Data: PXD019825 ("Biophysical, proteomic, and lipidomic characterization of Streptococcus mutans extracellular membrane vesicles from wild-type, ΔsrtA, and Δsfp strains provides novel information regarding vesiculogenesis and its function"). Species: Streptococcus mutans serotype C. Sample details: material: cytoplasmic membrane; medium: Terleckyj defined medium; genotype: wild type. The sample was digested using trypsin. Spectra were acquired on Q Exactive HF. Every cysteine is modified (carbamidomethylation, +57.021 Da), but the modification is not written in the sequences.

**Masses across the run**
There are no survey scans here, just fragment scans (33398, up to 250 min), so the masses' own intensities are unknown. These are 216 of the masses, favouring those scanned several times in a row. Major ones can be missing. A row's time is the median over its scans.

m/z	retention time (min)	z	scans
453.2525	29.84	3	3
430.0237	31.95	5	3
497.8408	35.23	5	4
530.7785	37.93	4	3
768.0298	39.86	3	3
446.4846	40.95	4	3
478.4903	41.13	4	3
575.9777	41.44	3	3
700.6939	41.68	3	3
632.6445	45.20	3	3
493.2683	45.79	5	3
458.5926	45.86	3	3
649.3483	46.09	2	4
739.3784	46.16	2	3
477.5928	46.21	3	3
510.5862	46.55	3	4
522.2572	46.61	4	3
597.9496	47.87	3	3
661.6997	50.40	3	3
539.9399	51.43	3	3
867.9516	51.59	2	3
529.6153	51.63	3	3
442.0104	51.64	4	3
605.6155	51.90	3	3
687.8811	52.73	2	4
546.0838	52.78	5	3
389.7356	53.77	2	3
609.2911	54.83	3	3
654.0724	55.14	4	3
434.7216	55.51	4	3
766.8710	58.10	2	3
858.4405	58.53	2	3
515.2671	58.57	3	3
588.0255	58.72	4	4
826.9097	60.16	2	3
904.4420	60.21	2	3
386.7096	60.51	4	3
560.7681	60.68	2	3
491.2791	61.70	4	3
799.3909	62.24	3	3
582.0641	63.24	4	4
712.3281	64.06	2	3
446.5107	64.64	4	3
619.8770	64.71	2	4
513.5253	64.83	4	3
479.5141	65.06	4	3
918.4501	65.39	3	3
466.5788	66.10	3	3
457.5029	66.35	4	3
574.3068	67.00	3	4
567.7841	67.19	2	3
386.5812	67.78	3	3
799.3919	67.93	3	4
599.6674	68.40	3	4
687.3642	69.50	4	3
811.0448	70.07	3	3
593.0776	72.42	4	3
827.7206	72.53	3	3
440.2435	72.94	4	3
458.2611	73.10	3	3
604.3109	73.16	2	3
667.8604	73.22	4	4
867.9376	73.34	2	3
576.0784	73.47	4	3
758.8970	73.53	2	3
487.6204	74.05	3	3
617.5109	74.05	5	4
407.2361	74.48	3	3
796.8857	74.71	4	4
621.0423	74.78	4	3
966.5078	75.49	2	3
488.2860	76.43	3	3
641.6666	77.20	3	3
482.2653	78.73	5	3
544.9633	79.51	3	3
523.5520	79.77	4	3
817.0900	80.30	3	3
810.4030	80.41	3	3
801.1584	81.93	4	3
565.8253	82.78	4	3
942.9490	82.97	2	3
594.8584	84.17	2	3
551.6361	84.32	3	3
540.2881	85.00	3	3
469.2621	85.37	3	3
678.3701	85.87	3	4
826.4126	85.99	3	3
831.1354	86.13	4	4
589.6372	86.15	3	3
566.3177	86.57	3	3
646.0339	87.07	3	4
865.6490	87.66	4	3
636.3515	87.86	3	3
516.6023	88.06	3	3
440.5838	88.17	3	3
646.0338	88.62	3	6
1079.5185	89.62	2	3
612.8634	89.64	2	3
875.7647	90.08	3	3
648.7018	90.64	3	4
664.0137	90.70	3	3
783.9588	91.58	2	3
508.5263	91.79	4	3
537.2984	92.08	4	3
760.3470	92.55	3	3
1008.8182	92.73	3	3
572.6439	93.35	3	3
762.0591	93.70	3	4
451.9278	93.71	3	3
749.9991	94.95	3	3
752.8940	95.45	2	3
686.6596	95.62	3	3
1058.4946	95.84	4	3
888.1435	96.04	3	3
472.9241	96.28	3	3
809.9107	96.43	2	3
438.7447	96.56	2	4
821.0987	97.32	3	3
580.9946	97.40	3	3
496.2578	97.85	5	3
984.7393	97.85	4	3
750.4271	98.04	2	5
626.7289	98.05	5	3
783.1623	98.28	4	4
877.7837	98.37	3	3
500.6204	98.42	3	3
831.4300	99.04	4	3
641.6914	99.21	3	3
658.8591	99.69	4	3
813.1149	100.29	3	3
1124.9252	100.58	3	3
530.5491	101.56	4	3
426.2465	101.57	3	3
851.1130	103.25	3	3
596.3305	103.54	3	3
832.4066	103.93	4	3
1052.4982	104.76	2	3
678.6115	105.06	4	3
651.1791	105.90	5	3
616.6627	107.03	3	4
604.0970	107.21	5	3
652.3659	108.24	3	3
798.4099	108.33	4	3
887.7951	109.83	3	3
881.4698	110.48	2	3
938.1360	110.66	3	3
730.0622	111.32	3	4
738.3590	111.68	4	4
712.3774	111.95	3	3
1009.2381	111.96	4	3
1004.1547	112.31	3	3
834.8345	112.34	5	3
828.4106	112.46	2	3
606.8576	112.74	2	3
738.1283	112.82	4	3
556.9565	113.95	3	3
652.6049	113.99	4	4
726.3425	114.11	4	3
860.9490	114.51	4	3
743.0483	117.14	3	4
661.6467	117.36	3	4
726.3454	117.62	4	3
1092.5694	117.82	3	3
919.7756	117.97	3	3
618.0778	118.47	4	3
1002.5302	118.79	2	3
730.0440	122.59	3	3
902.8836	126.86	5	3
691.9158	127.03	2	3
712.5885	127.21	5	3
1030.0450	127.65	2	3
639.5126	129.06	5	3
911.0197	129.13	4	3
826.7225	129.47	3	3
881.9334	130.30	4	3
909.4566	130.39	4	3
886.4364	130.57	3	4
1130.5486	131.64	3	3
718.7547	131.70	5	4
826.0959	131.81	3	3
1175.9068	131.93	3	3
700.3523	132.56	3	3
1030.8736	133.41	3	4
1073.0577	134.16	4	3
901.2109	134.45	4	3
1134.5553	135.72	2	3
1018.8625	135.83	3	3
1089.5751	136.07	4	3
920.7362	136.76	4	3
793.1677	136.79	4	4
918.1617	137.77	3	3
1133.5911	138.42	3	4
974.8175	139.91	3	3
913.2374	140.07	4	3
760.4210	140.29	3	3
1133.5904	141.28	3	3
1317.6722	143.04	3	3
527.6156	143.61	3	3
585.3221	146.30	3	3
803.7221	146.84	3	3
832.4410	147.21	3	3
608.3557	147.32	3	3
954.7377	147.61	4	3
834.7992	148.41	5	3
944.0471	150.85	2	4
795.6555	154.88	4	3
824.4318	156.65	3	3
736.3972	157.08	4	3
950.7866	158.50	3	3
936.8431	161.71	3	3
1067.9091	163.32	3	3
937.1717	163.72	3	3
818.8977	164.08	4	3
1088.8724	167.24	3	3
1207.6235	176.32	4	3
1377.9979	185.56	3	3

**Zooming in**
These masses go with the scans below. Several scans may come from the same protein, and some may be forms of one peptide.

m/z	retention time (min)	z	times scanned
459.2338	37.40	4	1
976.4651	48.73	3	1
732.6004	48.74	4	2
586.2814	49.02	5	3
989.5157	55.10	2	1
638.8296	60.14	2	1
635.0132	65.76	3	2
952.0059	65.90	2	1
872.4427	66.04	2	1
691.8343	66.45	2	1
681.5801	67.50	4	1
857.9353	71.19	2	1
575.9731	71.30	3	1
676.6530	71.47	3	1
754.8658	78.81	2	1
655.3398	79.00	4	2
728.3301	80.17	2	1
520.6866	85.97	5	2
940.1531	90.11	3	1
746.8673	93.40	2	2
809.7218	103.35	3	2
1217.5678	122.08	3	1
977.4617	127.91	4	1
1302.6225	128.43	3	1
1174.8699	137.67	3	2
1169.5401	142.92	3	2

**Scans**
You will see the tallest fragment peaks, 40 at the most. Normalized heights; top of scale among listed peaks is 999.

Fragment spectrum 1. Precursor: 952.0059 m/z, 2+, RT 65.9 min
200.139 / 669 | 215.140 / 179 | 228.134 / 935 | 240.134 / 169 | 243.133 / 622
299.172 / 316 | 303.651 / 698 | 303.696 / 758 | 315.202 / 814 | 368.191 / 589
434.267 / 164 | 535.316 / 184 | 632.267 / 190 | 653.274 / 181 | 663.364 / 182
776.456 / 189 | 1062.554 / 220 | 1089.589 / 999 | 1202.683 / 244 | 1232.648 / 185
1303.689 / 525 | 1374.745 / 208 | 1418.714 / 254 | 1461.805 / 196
ID: LEAQSATLGQQIQTLSSK
Confidence: firm
Runners-up: n/a
Source protein: Glucan-binding protein B (Q938V1)
Fragment annotation:
a2: 215.140
b2: 243.133
internal-LGQ: 299.172
y4: 434.267
y5: 535.316
y6: 663.364
y7: 776.456
y10: 1089.589
y11: 1202.683
y13: 1374.745
y14: 1461.805

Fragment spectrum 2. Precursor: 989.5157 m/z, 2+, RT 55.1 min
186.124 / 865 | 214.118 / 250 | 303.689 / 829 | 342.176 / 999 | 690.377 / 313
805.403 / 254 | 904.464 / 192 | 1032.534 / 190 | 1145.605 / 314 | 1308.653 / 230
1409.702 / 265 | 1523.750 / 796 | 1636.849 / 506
ID: NVQINTYLQVDSKDNVK
Confidence: firm
Runners-up: n/a
Source protein: Cell division protein FtsX (ftsX, Q8DTL1)
Fragment annotation:
a2: 186.124
b2: 214.118
b3: 342.176
y6: 690.377
y7: 805.403
y8: 904.464
y9: 1032.534
y10: 1145.605
y11: 1308.653
y12: 1409.702
y13: 1523.750
y14: 1636.849

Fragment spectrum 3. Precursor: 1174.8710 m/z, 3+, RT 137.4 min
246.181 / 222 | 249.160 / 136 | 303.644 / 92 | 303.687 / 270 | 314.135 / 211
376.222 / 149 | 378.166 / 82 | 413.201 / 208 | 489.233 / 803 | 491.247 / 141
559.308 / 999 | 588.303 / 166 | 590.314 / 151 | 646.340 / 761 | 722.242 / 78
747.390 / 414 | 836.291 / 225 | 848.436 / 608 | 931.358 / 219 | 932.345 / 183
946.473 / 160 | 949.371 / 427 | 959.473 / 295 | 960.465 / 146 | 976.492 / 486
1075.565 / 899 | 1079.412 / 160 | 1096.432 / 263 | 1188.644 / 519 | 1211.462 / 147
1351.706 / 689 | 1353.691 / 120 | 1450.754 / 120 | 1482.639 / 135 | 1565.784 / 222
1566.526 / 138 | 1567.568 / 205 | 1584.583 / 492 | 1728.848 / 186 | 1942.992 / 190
ID: TM[Oxidation]GDDWNLFDGDSNPLYDVYIVQTTSPSEVK
Confidence: firm
Runners-up: n/a
Source protein: Cell division protein FtsX (ftsX, Q8DTL1)
Fragment annotation:
y2: 246.181
internal-PSE: 314.135
internal-VYI: 376.222
internal-YDV: 378.166
internal-PSEV: 413.201
internal-PLYD: 489.233
internal-LYDV: 491.247
y5: 559.308
internal-PLYDV: 588.303
y6: 646.340
b6: 722.242
y7: 747.390
b7: 836.291
y8: 848.436
b8-H2O: 931.358
b8-NH3: 932.345
b8: 949.371
y9-NH3: 959.473
y9: 976.492
y10: 1075.565
b9-NH3: 1079.412
b9: 1096.432
y11: 1188.644
b10: 1211.462
y12: 1351.706
y14: 1565.784
b14-NH3: 1567.568
b14: 1584.583
y15: 1728.848

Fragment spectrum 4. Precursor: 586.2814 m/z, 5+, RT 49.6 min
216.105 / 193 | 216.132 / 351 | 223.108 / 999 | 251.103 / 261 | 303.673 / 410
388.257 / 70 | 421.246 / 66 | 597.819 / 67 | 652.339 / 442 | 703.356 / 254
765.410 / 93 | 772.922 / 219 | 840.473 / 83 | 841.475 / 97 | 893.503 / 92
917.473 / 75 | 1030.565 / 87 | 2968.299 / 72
ID: SYVDSNDANKTVNNPDYHKVYDQIK
Confidence: good
Runners-up: n/a
Source protein: Cell division protein FtsX (ftsX, Q8DTL1)
Fragment annotation:
a2: 223.108
b2: 251.103
y3: 388.257
y11 2+: 703.356
y6: 765.410
y7: 893.503
y15 2+: 917.473
y8: 1030.565

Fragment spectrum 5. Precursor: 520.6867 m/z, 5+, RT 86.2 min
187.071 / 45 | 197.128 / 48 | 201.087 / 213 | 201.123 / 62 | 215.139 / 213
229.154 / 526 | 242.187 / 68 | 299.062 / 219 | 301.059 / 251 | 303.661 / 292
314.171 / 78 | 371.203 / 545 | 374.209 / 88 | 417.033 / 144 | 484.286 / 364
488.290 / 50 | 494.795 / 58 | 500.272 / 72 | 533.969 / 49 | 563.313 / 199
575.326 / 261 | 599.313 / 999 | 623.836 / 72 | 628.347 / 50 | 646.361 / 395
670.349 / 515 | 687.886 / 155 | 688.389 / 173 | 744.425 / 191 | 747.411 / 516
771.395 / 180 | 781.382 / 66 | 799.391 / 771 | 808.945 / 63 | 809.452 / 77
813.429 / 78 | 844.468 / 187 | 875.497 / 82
ID: TLLPQYMVPSHIYIVPEFPINK
Confidence: tentative
Runners-up: n/a
Source protein: Bacitracin synthetase 1 BacA (bacA1, Q8DTJ5), if the peptide is right
Fragment annotation:
b2-H2O: 197.128
b2: 215.139
y6 2+: 374.209
y6: 747.411
y7: 844.468

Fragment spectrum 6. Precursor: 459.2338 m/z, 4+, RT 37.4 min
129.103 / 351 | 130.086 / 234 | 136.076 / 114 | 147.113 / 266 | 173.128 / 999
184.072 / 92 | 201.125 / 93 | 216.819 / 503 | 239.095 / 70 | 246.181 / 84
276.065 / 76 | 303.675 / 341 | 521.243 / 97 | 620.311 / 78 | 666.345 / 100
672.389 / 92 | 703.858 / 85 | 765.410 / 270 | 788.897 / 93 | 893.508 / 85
ID: TVNNPDYHKVYDQIK
Confidence: good
Runners-up: n/a
Source protein: Cell division protein FtsX (ftsX, Q8DTL1)
Fragment annotation:
y1-H2O: 129.103
y1-NH3: 130.086
imm. Y: 136.076
y1: 147.113
a2: 173.128
b2: 201.125
y5: 666.345
y6: 765.410
y7: 893.508

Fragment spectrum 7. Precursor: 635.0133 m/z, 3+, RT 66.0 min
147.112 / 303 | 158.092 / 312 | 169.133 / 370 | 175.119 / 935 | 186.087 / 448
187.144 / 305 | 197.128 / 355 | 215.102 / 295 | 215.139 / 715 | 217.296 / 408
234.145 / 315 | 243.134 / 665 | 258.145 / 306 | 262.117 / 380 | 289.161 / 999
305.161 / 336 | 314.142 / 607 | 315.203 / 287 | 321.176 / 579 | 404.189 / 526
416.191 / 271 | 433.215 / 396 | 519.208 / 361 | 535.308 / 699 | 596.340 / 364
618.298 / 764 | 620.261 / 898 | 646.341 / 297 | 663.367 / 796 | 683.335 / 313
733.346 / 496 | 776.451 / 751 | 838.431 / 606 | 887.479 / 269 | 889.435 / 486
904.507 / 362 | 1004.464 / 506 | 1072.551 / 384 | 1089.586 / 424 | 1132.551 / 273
The same neutral mass as scan 1, in a different charge state and at about the same time. The peaks in common include that scan's b2, y5, y6, y7 and y10.
ID: LEAQSATLGQQIQTLSSK
Confidence: good
Runners-up: n/a
Source protein: Glucan-binding protein B (Q938V1)
Fragment annotation:
y1: 147.112
a2: 215.139
y2: 234.145
b2: 243.134
y3: 321.176
y5: 535.308
y6-NH3: 646.341
y6: 663.367
b7-H2O: 683.335
y7: 776.451
y8-NH3: 887.479
y8: 904.507
y10: 1089.586

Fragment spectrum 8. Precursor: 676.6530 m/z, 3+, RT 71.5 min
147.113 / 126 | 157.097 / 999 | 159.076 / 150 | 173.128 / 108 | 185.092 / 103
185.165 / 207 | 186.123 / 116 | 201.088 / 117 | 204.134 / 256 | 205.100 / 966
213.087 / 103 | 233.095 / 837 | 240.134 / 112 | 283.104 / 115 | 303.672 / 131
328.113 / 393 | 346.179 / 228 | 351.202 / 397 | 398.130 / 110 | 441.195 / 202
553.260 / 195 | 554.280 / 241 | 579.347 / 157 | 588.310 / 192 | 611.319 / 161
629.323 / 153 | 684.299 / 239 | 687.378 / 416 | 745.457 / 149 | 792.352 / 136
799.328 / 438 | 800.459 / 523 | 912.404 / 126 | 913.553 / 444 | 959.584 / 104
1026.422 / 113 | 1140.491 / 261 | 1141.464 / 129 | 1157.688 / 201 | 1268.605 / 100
ID: TMLVDAEKNNIDMSDFGK
Confidence: firm
Runners-up: n/a
Source protein: Glucose-1-phosphate adenylyltransferase (glgC, Q8DT53)
Fragment annotation:
y1: 147.113
y2-H2O: 186.123
internal-AE: 201.088
y2: 204.134
a2: 205.100
b2: 233.095
b3: 346.179
y3: 351.202
y5: 553.260
y6: 684.299
y14 2+: 792.352
y7: 799.328
y8: 912.404
y10: 1140.491
Probably co-isolated: DPDLLIVSQPTR [z=2] - b2 213.087, b3 328.113, b4 441.195, b5 554.280, y5 588.310, y6 687.378, y7 800.459

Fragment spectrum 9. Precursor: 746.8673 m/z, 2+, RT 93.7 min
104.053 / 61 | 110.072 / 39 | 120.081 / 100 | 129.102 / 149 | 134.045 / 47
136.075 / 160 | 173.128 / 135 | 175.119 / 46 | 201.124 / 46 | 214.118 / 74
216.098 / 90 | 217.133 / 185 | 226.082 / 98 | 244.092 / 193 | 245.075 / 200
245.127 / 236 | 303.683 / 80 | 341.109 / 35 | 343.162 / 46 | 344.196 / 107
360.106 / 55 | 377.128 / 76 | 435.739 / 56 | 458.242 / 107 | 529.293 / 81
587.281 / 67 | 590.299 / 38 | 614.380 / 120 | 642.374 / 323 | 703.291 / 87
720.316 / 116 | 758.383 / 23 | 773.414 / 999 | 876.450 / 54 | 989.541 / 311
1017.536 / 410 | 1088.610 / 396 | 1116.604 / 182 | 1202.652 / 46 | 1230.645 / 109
ID: ARVMALMPFVNED
Confidence: firm
Runners-up: n/a
Source protein: Small ribosomal subunit protein bS18 (rpsR, P66474)
Fragment annotation:
imm. M: 104.053
imm. F: 120.081
y1: 134.045
internal-VN: 214.118
internal-NE-CO: 216.098
internal-PF-CO: 217.133
internal-NE-H2O: 226.082
internal-NE: 244.092
y2-H2O: 245.075
internal-PF: 245.127
internal-VNE: 343.162
internal-PFV: 344.196
y3-NH3: 360.106
y3: 377.128
b8 2+: 435.739
internal-PFVN: 458.242
b5: 529.293
internal-PFVNE: 587.281
a6: 614.380
b6: 642.374
y6-NH3: 703.291
y6: 720.316
b7: 773.414
a9: 989.541
b9: 1017.536
a10: 1088.610
b10: 1116.604
a11: 1202.652
b11: 1230.645

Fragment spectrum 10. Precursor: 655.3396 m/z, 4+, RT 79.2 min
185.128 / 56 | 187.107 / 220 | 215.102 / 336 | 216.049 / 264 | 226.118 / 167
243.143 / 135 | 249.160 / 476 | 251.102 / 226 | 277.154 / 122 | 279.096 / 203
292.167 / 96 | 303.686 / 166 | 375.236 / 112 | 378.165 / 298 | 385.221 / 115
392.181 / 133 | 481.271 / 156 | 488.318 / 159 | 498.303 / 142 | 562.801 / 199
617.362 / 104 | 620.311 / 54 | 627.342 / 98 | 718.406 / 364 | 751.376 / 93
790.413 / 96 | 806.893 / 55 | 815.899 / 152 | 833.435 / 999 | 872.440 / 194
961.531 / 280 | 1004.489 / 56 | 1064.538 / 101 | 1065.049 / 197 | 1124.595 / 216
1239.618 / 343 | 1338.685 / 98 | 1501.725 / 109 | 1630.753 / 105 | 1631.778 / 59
ID: VDYIAANKIEYVDYKDTELLSR
Confidence: firm
Runners-up: n/a
Source protein: Small ribosomal subunit protein bS18 (rpsR, P66474)
Fragment annotation:
internal-IA: 185.128
a2: 187.107
b2: 215.102
internal-NK: 243.143
internal-YI-CO: 249.160
internal-DY-CO: 251.102
internal-YI: 277.154
internal-DY: 279.096
internal-YK: 292.167
y3: 375.236
b3: 378.165
internal-AANK: 385.221
internal-DYI: 392.181
y8 2+: 481.271
y4: 488.318
y9 2+: 562.801
y5: 617.362
y10 2+: 620.311
y6: 718.406
y12 2+: 751.376
y13-H2O 2+: 806.893
y13 2+: 815.899
y7: 833.435
y14 2+: 872.440
y8: 961.531
y18 2+: 1064.538
y9: 1124.595
y10: 1239.618
y11: 1338.685

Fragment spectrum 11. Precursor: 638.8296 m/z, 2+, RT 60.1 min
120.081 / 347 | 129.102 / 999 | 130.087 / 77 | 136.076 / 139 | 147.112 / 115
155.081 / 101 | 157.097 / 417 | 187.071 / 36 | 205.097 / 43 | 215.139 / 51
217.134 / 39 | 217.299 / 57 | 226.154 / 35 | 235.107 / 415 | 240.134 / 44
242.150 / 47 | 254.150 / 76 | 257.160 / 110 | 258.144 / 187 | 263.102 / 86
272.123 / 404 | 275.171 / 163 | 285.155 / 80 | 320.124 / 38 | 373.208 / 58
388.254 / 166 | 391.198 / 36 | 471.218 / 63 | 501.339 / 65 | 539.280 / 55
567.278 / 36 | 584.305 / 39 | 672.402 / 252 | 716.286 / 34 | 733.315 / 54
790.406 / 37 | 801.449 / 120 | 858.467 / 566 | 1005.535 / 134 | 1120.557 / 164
ID: GVDFGEGNLIQK
Confidence: firm
Runners-up: n/a
Source protein: Energy-coupling factor transporter transmembrane protein EcfT (ecfT, A0AAX1K1B1)
Fragment annotation:
imm. F: 120.081
a2: 129.102
y1-NH3: 130.087
y1: 147.112
b2: 157.097
internal-GE: 187.071
internal-FG: 205.097
internal-DF-CO: 235.107
internal-IQ: 242.150
y2-H2O: 257.160
y2-NH3: 258.144
internal-DF: 263.102
b3: 272.123
y2: 275.171
internal-GNL: 285.155
internal-DFG: 320.124
y3: 388.254
y4: 501.339
y6: 672.402
y7: 801.449
y8: 858.467
y9: 1005.535
y10: 1120.557

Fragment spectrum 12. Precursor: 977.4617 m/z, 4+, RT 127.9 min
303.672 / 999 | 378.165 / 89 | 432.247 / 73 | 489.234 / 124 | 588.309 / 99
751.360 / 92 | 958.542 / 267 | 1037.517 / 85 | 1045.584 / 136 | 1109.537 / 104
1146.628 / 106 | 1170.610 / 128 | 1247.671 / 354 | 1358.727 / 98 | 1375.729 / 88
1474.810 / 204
ID: TMGDDWNLFDGDSN[Deamidated]PLYDVYIVQTTSPSEVKTVAK
Confidence: speculative
Runners-up: TMGDDWN[Deamidated]LFDGDSNPLYDVYIVQTTSPSEVKTVAK (speculative); TMGDDWNLFDGDSNPLYDVYIVQTTSPSEVKTVAK isolated at M+1 (speculative)
Source protein: Cell division protein FtsX (ftsX, Q8DTL1), if the peptide is right
Fragment annotation (best match):
internal-YDV: 378.165
internal-PLYDVY: 751.360
y9: 958.542
y10: 1045.584
y11: 1146.628
y12: 1247.671
y13-NH3: 1358.727
y13: 1375.729
y14: 1474.810

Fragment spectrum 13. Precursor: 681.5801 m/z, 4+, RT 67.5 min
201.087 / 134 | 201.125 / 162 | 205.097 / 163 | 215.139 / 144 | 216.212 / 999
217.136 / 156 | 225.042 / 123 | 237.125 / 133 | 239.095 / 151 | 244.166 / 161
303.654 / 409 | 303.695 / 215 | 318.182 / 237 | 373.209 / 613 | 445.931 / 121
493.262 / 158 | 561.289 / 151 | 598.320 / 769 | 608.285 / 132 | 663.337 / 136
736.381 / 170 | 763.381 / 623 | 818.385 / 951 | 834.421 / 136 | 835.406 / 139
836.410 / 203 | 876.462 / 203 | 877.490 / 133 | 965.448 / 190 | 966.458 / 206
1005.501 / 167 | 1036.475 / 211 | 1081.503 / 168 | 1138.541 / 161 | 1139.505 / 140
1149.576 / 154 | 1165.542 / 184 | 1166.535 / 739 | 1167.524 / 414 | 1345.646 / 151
ID: FGIMNTDSNDRIVEFEEKPEQPK
Confidence: tentative
Runners-up: n/a
Source protein: Glucose-1-phosphate adenylyltransferase (glgC, Q8DT53), if the peptide is right
Fragment annotation:
b2: 205.097
y2: 244.166
b3: 318.182
y5: 598.320
b20-H2O 2+: 1167.524
Probably co-isolated: RNMTSLDFAEITTSTPEK [z=3] - y3 373.209, y5 561.289, y7 763.381, b7 818.385, y8 876.462, b8 965.448

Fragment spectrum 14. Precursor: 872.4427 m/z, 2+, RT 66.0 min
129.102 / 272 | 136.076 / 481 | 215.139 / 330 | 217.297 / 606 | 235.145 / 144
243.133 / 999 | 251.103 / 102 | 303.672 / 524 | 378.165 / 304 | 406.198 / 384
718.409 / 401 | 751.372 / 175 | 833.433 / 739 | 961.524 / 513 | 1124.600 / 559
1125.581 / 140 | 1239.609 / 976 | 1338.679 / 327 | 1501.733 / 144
Relative to scan 10, this peptide measures about 874.46 Da lighter. Recurring here: that scan's y6, y7, y8, y9, y10, y11 and y12 2+.
ID: IEYVDYKDTELLSR
Confidence: firm
Runners-up: n/a
Source protein: Small ribosomal subunit protein bS18 (rpsR, P66474)
Fragment annotation:
imm. Y: 136.076
a2: 215.139
b2: 243.133
internal-YVD: 378.165
b3: 406.198
y6: 718.409
y12 2+: 751.372
y7: 833.433
y8: 961.524
y9: 1124.600
y10: 1239.609
y11: 1338.679
y12: 1501.733

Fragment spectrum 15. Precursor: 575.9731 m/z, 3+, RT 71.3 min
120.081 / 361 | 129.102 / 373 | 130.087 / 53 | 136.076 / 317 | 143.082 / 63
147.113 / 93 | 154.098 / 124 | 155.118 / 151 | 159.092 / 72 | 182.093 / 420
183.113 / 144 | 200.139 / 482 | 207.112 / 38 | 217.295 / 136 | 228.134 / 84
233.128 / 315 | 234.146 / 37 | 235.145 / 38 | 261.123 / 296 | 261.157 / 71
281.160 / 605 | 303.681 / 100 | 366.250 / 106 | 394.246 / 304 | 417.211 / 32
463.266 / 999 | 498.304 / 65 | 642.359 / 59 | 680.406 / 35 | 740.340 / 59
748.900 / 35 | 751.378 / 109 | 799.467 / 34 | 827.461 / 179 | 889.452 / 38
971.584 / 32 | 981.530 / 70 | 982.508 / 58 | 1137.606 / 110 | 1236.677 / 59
ID: no confident match

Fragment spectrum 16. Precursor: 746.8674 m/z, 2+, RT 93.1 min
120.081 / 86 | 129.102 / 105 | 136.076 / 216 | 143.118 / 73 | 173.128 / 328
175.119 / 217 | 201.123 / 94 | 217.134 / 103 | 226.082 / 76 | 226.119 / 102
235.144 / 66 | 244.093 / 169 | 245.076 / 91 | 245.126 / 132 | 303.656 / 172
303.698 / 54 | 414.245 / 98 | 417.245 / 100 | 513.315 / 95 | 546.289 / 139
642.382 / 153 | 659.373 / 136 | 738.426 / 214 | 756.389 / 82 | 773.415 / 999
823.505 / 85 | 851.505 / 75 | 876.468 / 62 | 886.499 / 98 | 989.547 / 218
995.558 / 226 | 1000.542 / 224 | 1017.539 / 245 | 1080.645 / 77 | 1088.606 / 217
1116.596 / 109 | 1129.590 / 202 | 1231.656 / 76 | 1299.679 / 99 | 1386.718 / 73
Same precursor as scan 9. The peaks in common include that scan's b6, b7, b9 and b10.
ID: ARVMALMPFVNED
Confidence: good
Runners-up: n/a
Source protein: Small ribosomal subunit protein bS18 (rpsR, P66474)
Fragment annotation:
imm. F: 120.081
y2-H2O: 245.076
b6: 642.382
b7-NH3: 756.389
b7: 773.415
a9: 989.547
b9: 1017.539
a10: 1088.606
b10: 1116.596

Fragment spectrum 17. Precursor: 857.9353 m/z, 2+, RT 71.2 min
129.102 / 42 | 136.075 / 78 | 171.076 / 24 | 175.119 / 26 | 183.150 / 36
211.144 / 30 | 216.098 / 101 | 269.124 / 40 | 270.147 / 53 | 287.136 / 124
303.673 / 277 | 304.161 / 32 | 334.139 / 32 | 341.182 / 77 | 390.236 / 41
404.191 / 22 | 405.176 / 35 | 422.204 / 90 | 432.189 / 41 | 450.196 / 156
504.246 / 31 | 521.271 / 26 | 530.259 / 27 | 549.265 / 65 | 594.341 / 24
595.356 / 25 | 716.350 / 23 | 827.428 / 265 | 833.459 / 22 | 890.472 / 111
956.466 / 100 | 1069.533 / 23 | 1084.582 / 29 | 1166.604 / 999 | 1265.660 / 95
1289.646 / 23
ID: SGAAYVPIEPSLPEER
Confidence: firm
Runners-up: n/a
Source protein: Bacitracin synthetase 1 BacA (bacA1, Q8DTJ5)
Fragment annotation:
imm. Y: 136.075
y1: 175.119
internal-PI-CO: 183.150
internal-PI: 211.144
b3: 216.098
b4-H2O: 269.124
b4: 287.136
y2: 304.161
a5: 422.204
b5-H2O: 432.189
b5: 450.196
a6: 521.271
y4: 530.259
b6: 549.265
y7: 827.428
y8: 956.466
y9: 1069.533
y10: 1166.604
y11: 1265.660

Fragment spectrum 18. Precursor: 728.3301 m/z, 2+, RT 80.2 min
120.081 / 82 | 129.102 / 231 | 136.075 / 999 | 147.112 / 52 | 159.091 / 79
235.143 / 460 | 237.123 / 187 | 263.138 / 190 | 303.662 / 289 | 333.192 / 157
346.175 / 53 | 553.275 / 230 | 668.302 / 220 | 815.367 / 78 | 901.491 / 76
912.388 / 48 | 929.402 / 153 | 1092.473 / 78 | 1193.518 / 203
ID: VYTYNFN[Deamidated]GYWK
Confidence: firm
Runners-up: n/a
Source protein: Glucose-1-phosphate adenylyltransferase (glgC, Q8DT53)
Fragment annotation:
imm. F: 120.081
y1-H2O: 129.102
imm. Y: 136.075
y1: 147.112
imm. W: 159.091
a2: 235.143
b2: 263.138
y2: 333.192
b3-H2O: 346.175
y4: 553.275
y5: 668.302
y6: 815.367
y7-NH3: 912.388
y7: 929.402
y8: 1092.473
y9: 1193.518

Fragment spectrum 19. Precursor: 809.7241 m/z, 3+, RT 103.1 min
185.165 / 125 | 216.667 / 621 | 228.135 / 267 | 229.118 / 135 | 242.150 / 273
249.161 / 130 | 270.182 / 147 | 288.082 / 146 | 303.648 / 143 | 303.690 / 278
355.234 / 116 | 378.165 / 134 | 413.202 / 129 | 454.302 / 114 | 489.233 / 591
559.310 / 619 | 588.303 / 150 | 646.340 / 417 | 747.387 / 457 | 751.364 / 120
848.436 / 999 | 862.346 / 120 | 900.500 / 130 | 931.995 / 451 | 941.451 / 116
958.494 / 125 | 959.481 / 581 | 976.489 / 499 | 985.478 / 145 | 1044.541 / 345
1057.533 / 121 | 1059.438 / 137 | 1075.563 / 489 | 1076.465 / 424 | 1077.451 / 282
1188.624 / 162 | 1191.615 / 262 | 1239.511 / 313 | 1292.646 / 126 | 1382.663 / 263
Against scan 3, the neutral mass is about 1095.44 Da lighter. Recurring here: scan 3's y5, y6, y7, y8, y9, y10 and y11.
ID: DGDSNPLYDVYIVQTTSPSEVK
Confidence: good
Runners-up: n/a
Source protein: Cell division protein FtsX (ftsX, Q8DTL1)
Fragment annotation:
internal-VQ: 228.135
internal-EV: 229.118
b3: 288.082
internal-YDV: 378.165
internal-PSEV: 413.202
internal-PLYD: 489.233
y5: 559.310
internal-PLYDV: 588.303
y6: 646.340
y7: 747.387
internal-PLYDVY: 751.364
y8: 848.436
b8: 862.346
y9-H2O: 958.494
y9-NH3: 959.481
y9: 976.489
y10-H2O: 1057.533
b10-NH3: 1059.438
y10: 1075.563
b10: 1076.465
y11: 1188.624
b11: 1239.511

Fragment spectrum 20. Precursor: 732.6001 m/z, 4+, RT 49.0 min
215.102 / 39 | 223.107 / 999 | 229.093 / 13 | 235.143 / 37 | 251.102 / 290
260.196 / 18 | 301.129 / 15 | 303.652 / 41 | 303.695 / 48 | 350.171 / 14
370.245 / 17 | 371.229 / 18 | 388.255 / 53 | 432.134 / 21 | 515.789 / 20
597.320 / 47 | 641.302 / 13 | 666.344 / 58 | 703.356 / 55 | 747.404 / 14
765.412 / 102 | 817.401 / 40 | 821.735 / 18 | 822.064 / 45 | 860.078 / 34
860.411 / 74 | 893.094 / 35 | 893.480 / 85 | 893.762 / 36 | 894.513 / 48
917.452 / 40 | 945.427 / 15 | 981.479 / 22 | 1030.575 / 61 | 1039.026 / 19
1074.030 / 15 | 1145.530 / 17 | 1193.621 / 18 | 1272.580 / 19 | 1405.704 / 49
The same neutral mass as scan 4, in a different charge state. Recurring here: scan 4's b2, y3, y6, y8, y11 2+ and y15 2+.
ID: SYVDSNDANKTVNNPDYHKVYDQIK
Confidence: firm
Runners-up: n/a
Source protein: Cell division protein FtsX (ftsX, Q8DTL1)
Fragment annotation:
internal-VD: 215.102
a2: 223.107
internal-NN: 229.093
b2: 251.102
y2: 260.196
internal-YH: 301.129
b3: 350.171
y3-H2O: 370.245
y3-NH3: 371.229
y3: 388.255
internal-DSND: 432.134
y8 2+: 515.789
y9 2+: 597.320
internal-PDYHK: 641.302
y5: 666.344
y11 2+: 703.356
y6-H2O: 747.404
y6: 765.412
y13 2+: 817.401
y21 3+: 821.735
y21 3+ M+1: 822.064
y22 3+: 860.078
y22 3+ M+1: 860.411
y23 3+: 893.094
y15 2+: 917.452
y8: 1030.575
y18 2+: 1074.030
y9: 1193.621
y11: 1405.704

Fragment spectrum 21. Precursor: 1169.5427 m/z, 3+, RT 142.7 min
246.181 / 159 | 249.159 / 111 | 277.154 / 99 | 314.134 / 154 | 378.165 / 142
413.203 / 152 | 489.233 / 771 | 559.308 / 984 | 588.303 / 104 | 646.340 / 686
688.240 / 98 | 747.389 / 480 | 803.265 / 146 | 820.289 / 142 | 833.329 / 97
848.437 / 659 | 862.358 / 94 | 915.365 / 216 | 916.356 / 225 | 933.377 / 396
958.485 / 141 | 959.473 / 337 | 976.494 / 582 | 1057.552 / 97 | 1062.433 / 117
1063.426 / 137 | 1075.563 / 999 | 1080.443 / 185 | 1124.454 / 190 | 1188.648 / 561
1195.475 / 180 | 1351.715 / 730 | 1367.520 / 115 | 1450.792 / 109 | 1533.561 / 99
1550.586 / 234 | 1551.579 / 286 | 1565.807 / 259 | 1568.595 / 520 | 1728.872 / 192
Compared with scan 3, the neutral mass is about 15.98 Da lighter. Recurring here: scan 3's y7, y8, y9, y10, y11, y12, y14 and y15. Moved by the same mass: that scan's b7 to 820.289, b8 to 933.377, b9 to 1080.443, b10 to 1195.475, b14 to 1568.595.
ID: TMGDDWNLFDGDSNPLYDVYIVQTTSPSEVK
Confidence: good
Runners-up: n/a
Source protein: Cell division protein FtsX (ftsX, Q8DTL1)
Fragment annotation:
y2: 246.181
internal-LY-CO: 249.159
internal-LY: 277.154
internal-PSE: 314.134
internal-YDV: 378.165
internal-PSEV: 413.203
internal-PLYD: 489.233
y5: 559.308
internal-PLYDV: 588.303
y6: 646.340
b6-H2O: 688.240
y7: 747.389
b7-NH3: 803.265
b7: 820.289
y8: 848.437
b8-H2O: 915.365
b8-NH3: 916.356
b8: 933.377
y9-H2O: 958.485
y9-NH3: 959.473
y9: 976.494
y10-H2O: 1057.552
b9-H2O: 1062.433
b9-NH3: 1063.426
y10: 1075.563
b9: 1080.443
y11: 1188.648
b10: 1195.475
y12: 1351.715
b12: 1367.520
b14-H2O: 1550.586
b14-NH3: 1551.579
y14: 1565.807
b14: 1568.595
y15: 1728.872

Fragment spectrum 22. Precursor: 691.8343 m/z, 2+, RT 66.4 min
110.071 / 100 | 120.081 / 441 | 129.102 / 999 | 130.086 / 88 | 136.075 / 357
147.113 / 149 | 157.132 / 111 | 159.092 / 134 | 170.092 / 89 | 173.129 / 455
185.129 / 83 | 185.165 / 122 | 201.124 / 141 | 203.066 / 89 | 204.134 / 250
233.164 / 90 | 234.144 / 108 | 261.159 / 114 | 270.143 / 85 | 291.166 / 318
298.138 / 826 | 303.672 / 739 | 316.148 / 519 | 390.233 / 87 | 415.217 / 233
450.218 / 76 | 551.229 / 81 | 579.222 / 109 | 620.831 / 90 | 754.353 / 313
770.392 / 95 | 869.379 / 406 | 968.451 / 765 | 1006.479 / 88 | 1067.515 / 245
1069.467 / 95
ID: DSLVVDGCFVSGK
Confidence: firm
Runners-up: n/a
Source protein: Glucose-1-phosphate adenylyltransferase (glgC, Q8DT53)
Fragment annotation:
imm. F: 120.081
y1-H2O: 129.102
y1-NH3: 130.086
y1: 147.113
internal-SL-CO: 173.129
internal-SL: 201.124
b2: 203.066
y2: 204.134
y3: 291.166
b3-H2O: 298.138
b3: 316.148
y4: 390.233
b4: 415.217
y7: 754.353
y8: 869.379
y9: 968.451
y10: 1067.515

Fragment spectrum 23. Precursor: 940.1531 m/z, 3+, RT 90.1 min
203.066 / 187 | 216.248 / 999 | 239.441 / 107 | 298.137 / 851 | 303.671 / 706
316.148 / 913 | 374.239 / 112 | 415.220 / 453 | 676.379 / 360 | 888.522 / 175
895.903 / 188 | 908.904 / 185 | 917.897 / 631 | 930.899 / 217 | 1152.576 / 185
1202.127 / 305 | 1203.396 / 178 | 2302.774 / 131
ID: DSLVVDGCFVSGKVEHSILSTNVQVK isolated at M+1
Confidence: tentative
Runners-up: n/a
Source protein: Glucose-1-phosphate adenylyltransferase (glgC, Q8DT53), if the peptide is right
Fragment annotation:
b2: 203.066
b3-H2O: 298.137
b3: 316.148
y3: 374.239
b4: 415.220
y8: 888.522
y21 2+: 1152.576
y22 2+: 1202.127

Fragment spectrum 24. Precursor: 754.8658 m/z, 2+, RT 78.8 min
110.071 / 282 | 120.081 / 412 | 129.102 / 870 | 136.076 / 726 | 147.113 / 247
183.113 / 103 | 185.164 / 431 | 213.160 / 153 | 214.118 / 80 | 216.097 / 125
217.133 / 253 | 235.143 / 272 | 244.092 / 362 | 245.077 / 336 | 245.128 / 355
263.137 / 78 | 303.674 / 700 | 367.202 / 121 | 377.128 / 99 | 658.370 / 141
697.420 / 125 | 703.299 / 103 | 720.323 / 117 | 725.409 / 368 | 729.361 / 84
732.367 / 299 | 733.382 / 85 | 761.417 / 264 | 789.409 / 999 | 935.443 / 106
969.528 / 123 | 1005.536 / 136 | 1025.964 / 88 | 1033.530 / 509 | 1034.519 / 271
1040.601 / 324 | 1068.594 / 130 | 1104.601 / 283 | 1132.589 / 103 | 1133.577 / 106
Against scan 16, this peptide measures about 16.00 Da heavier. Shifted by that mass: scan 16's b6 to 658.370, b7 to 789.409, b9 to 1033.530, b10 to 1132.589.
ID: ARVM[Oxidation]ALMPFVNED
Confidence: good
Runners-up: n/a
Source protein: Small ribosomal subunit protein bS18 (rpsR, P66474)
Fragment annotation:
imm. F: 120.081
y2-H2O: 245.077
y3: 377.128
b6: 658.370
y6-NH3: 703.299
y6: 720.323
b7-CH4SO: 725.409
a7: 761.417
b7: 789.409
b9-CH4SO: 969.528
a9: 1005.536
b9: 1033.530
b10-CH4SO: 1068.594
a10: 1104.601
b10: 1132.589

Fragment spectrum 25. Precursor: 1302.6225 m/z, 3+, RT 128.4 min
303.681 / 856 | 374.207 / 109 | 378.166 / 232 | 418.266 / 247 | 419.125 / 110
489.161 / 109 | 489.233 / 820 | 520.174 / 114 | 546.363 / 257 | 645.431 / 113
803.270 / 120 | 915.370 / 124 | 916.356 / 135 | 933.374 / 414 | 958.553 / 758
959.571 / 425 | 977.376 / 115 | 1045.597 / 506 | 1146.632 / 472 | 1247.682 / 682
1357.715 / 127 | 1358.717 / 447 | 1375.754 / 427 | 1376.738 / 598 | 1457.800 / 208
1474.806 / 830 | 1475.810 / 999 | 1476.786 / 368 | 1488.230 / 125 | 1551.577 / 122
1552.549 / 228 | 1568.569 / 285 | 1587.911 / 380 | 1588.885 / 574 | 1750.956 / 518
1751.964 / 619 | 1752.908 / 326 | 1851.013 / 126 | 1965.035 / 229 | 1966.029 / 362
Against scan 21, this peptide measures about 399.24 Da heavier. The peaks in common include that scan's b8 and b14. Moved by the same mass: scan 21's y2 to 645.431 (y6 here), y5 to 958.553 (y9 here), y6 to 1045.597 (y10 here), y7 to 1146.632 (y11 here), y8 to 1247.682 (y12 here).
ID: TMGDDWNLFDGDSNPLYDVYIVQTTSPSEVKTVAK
Confidence: good
Runners-up: n/a
Source protein: Cell division protein FtsX (ftsX, Q8DTL1)
Fragment annotation:
internal-PLY: 374.207
internal-YDV: 378.166
y4: 418.266
internal-MGDD: 419.125
internal-PLYD: 489.233
b5: 520.174
y5: 546.363
y6: 645.431
b7-NH3: 803.270
b8-H2O: 915.370
b8-NH3: 916.356
b8: 933.374
y9: 958.553
y10: 1045.597
y11: 1146.632
y12: 1247.682
y13-H2O: 1357.715
y13-NH3: 1358.717
y13: 1375.754
y14-NH3: 1457.800
y14: 1474.806
y14 M+1: 1475.810
b14-NH3: 1551.577
b14: 1568.569
y15: 1587.911
y16: 1750.956
y16 M+1: 1751.964
y18: 1965.035
y18 M+1: 1966.029

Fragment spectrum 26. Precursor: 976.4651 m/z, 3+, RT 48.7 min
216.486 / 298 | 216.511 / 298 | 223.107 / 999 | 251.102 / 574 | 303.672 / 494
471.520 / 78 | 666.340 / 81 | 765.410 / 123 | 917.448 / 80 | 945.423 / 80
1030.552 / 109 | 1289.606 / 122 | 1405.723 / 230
Same neutral mass as scan 20, in a different charge state and at about the same time. The peaks in common include scan 20's b2, y5, y6, y8, y11 and y15 2+.
ID: SYVDSNDANKTVNNPDYHKVYDQIK
Confidence: good
Runners-up: n/a
Source protein: Cell division protein FtsX (ftsX, Q8DTL1)
Fragment annotation:
a2: 223.107
b2: 251.102
y5: 666.340
y6: 765.410
y15 2+: 917.448
y8: 1030.552
y22 2+: 1289.606
y11: 1405.723

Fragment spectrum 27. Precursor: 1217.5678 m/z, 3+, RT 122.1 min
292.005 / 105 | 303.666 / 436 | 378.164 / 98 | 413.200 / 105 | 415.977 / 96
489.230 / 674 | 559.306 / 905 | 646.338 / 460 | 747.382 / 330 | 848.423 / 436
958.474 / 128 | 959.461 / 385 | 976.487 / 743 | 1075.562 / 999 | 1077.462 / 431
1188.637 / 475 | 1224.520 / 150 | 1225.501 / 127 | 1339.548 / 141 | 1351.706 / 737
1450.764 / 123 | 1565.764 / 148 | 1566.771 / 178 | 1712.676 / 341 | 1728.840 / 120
Compared with scan 3, the neutral mass is about 128.09 Da heavier. Recurring here: that scan's y6, y7, y8, y9, y10, y11, y12 and y15. Shifted by that mass: scan 3's b8 to 1077.462 (b9 here), b9 to 1224.520 (b10 here), b10 to 1339.548 (b11 here), b14 to 1712.676 (b15 here).
ID: KTM[Oxidation]GDDWNLFDGDSNPLYDVYIVQTTSPSEVK
Confidence: good
Runners-up: n/a
Source protein: Cell division protein FtsX (ftsX, Q8DTL1)
Fragment annotation:
internal-YDV: 378.164
internal-PSEV: 413.200
internal-PLYD: 489.230
y5: 559.306
y6: 646.338
y7: 747.382
y8: 848.423
y9-H2O: 958.474
y9-NH3: 959.461
y9: 976.487
y10: 1075.562
b9: 1077.462
y11: 1188.637
b10: 1224.520
b11: 1339.548
y12: 1351.706
y13: 1450.764
b15: 1712.676
y15: 1728.840

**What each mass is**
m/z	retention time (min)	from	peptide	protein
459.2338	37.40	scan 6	TVNNPDYHKVYDQIK	ftsX
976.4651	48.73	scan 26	SYVDSNDANKTVNNPDYHKVYDQIK	ftsX
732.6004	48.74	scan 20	SYVDSNDANKTVNNPDYHKVYDQIK	ftsX
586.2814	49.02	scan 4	SYVDSNDANKTVNNPDYHKVYDQIK	ftsX
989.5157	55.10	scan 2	NVQINTYLQVDSKDNVK	ftsX
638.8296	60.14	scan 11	GVDFGEGNLIQK	ecfT
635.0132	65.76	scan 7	LEAQSATLGQQIQTLSSK	Glucan-binding protein B (Q938V1)
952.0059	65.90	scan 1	LEAQSATLGQQIQTLSSK	Glucan-binding protein B (Q938V1)
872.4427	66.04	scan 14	IEYVDYKDTELLSR	rpsR
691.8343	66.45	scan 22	DSLVVDGCFVSGK	glgC
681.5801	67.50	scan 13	FGIMNTDSNDRIVEFEEKPEQPK (uncertain)	glgC, if the peptide is right
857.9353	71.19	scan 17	SGAAYVPIEPSLPEER	bacA1
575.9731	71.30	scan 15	no label	-
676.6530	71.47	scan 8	TMLVDAEKNNIDMSDFGK	glgC
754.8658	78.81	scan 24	ARVM[Oxidation]ALMPFVNED	rpsR
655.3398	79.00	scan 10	VDYIAANKIEYVDYKDTELLSR	rpsR
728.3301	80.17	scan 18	VYTYNFN[Deamidated]GYWK	glgC
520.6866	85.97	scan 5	TLLPQYMVPSHIYIVPEFPINK (uncertain)	bacA1, if the peptide is right
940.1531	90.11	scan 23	DSLVVDGCFVSGKVEHSILSTNVQVK isolated at M+1 (uncertain)	glgC, if the peptide is right
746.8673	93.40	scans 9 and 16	ARVMALMPFVNED	rpsR
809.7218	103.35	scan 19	DGDSNPLYDVYIVQTTSPSEVK	ftsX
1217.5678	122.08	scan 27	KTM[Oxidation]GDDWNLFDGDSNPLYDVYIVQTTSPSEVK	ftsX
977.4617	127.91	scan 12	TMGDDWNLFDGDSN[Deamidated]PLYDVYIVQTTSPSEVKTVAK (only a guess)	ftsX, if the peptide is right
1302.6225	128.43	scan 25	TMGDDWNLFDGDSNPLYDVYIVQTTSPSEVKTVAK	ftsX
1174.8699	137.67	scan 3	TM[Oxidation]GDDWNLFDGDSNPLYDVYIVQTTSPSEVK	ftsX
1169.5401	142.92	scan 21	TMGDDWNLFDGDSNPLYDVYIVQTTSPSEVK	ftsX

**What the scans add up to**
- Scans 2, 3, 4, 6, 19, 20, 21, 25, 26 and 27: 7 peptides of Cell division protein FtsX (ftsX, Q8DTL1). These scans cover residues 57-98 and 120-155 of its 311 residues. Scan 12 may belong here too.
- Scans 8, 18 and 22: 3 peptides of Glucose-1-phosphate adenylyltransferase (glgC, Q8DT53). These scans cover residues 203-220, 233-243 and 294-306 of its 379 residues. Scans 13 and 23 may belong here too.
- Scans 9, 10, 14, 16 and 24: 3 peptides of Small ribosomal subunit protein bS18 (rpsR, P66474). These scans cover residues 15-36 and 67-79 of its 79 residues.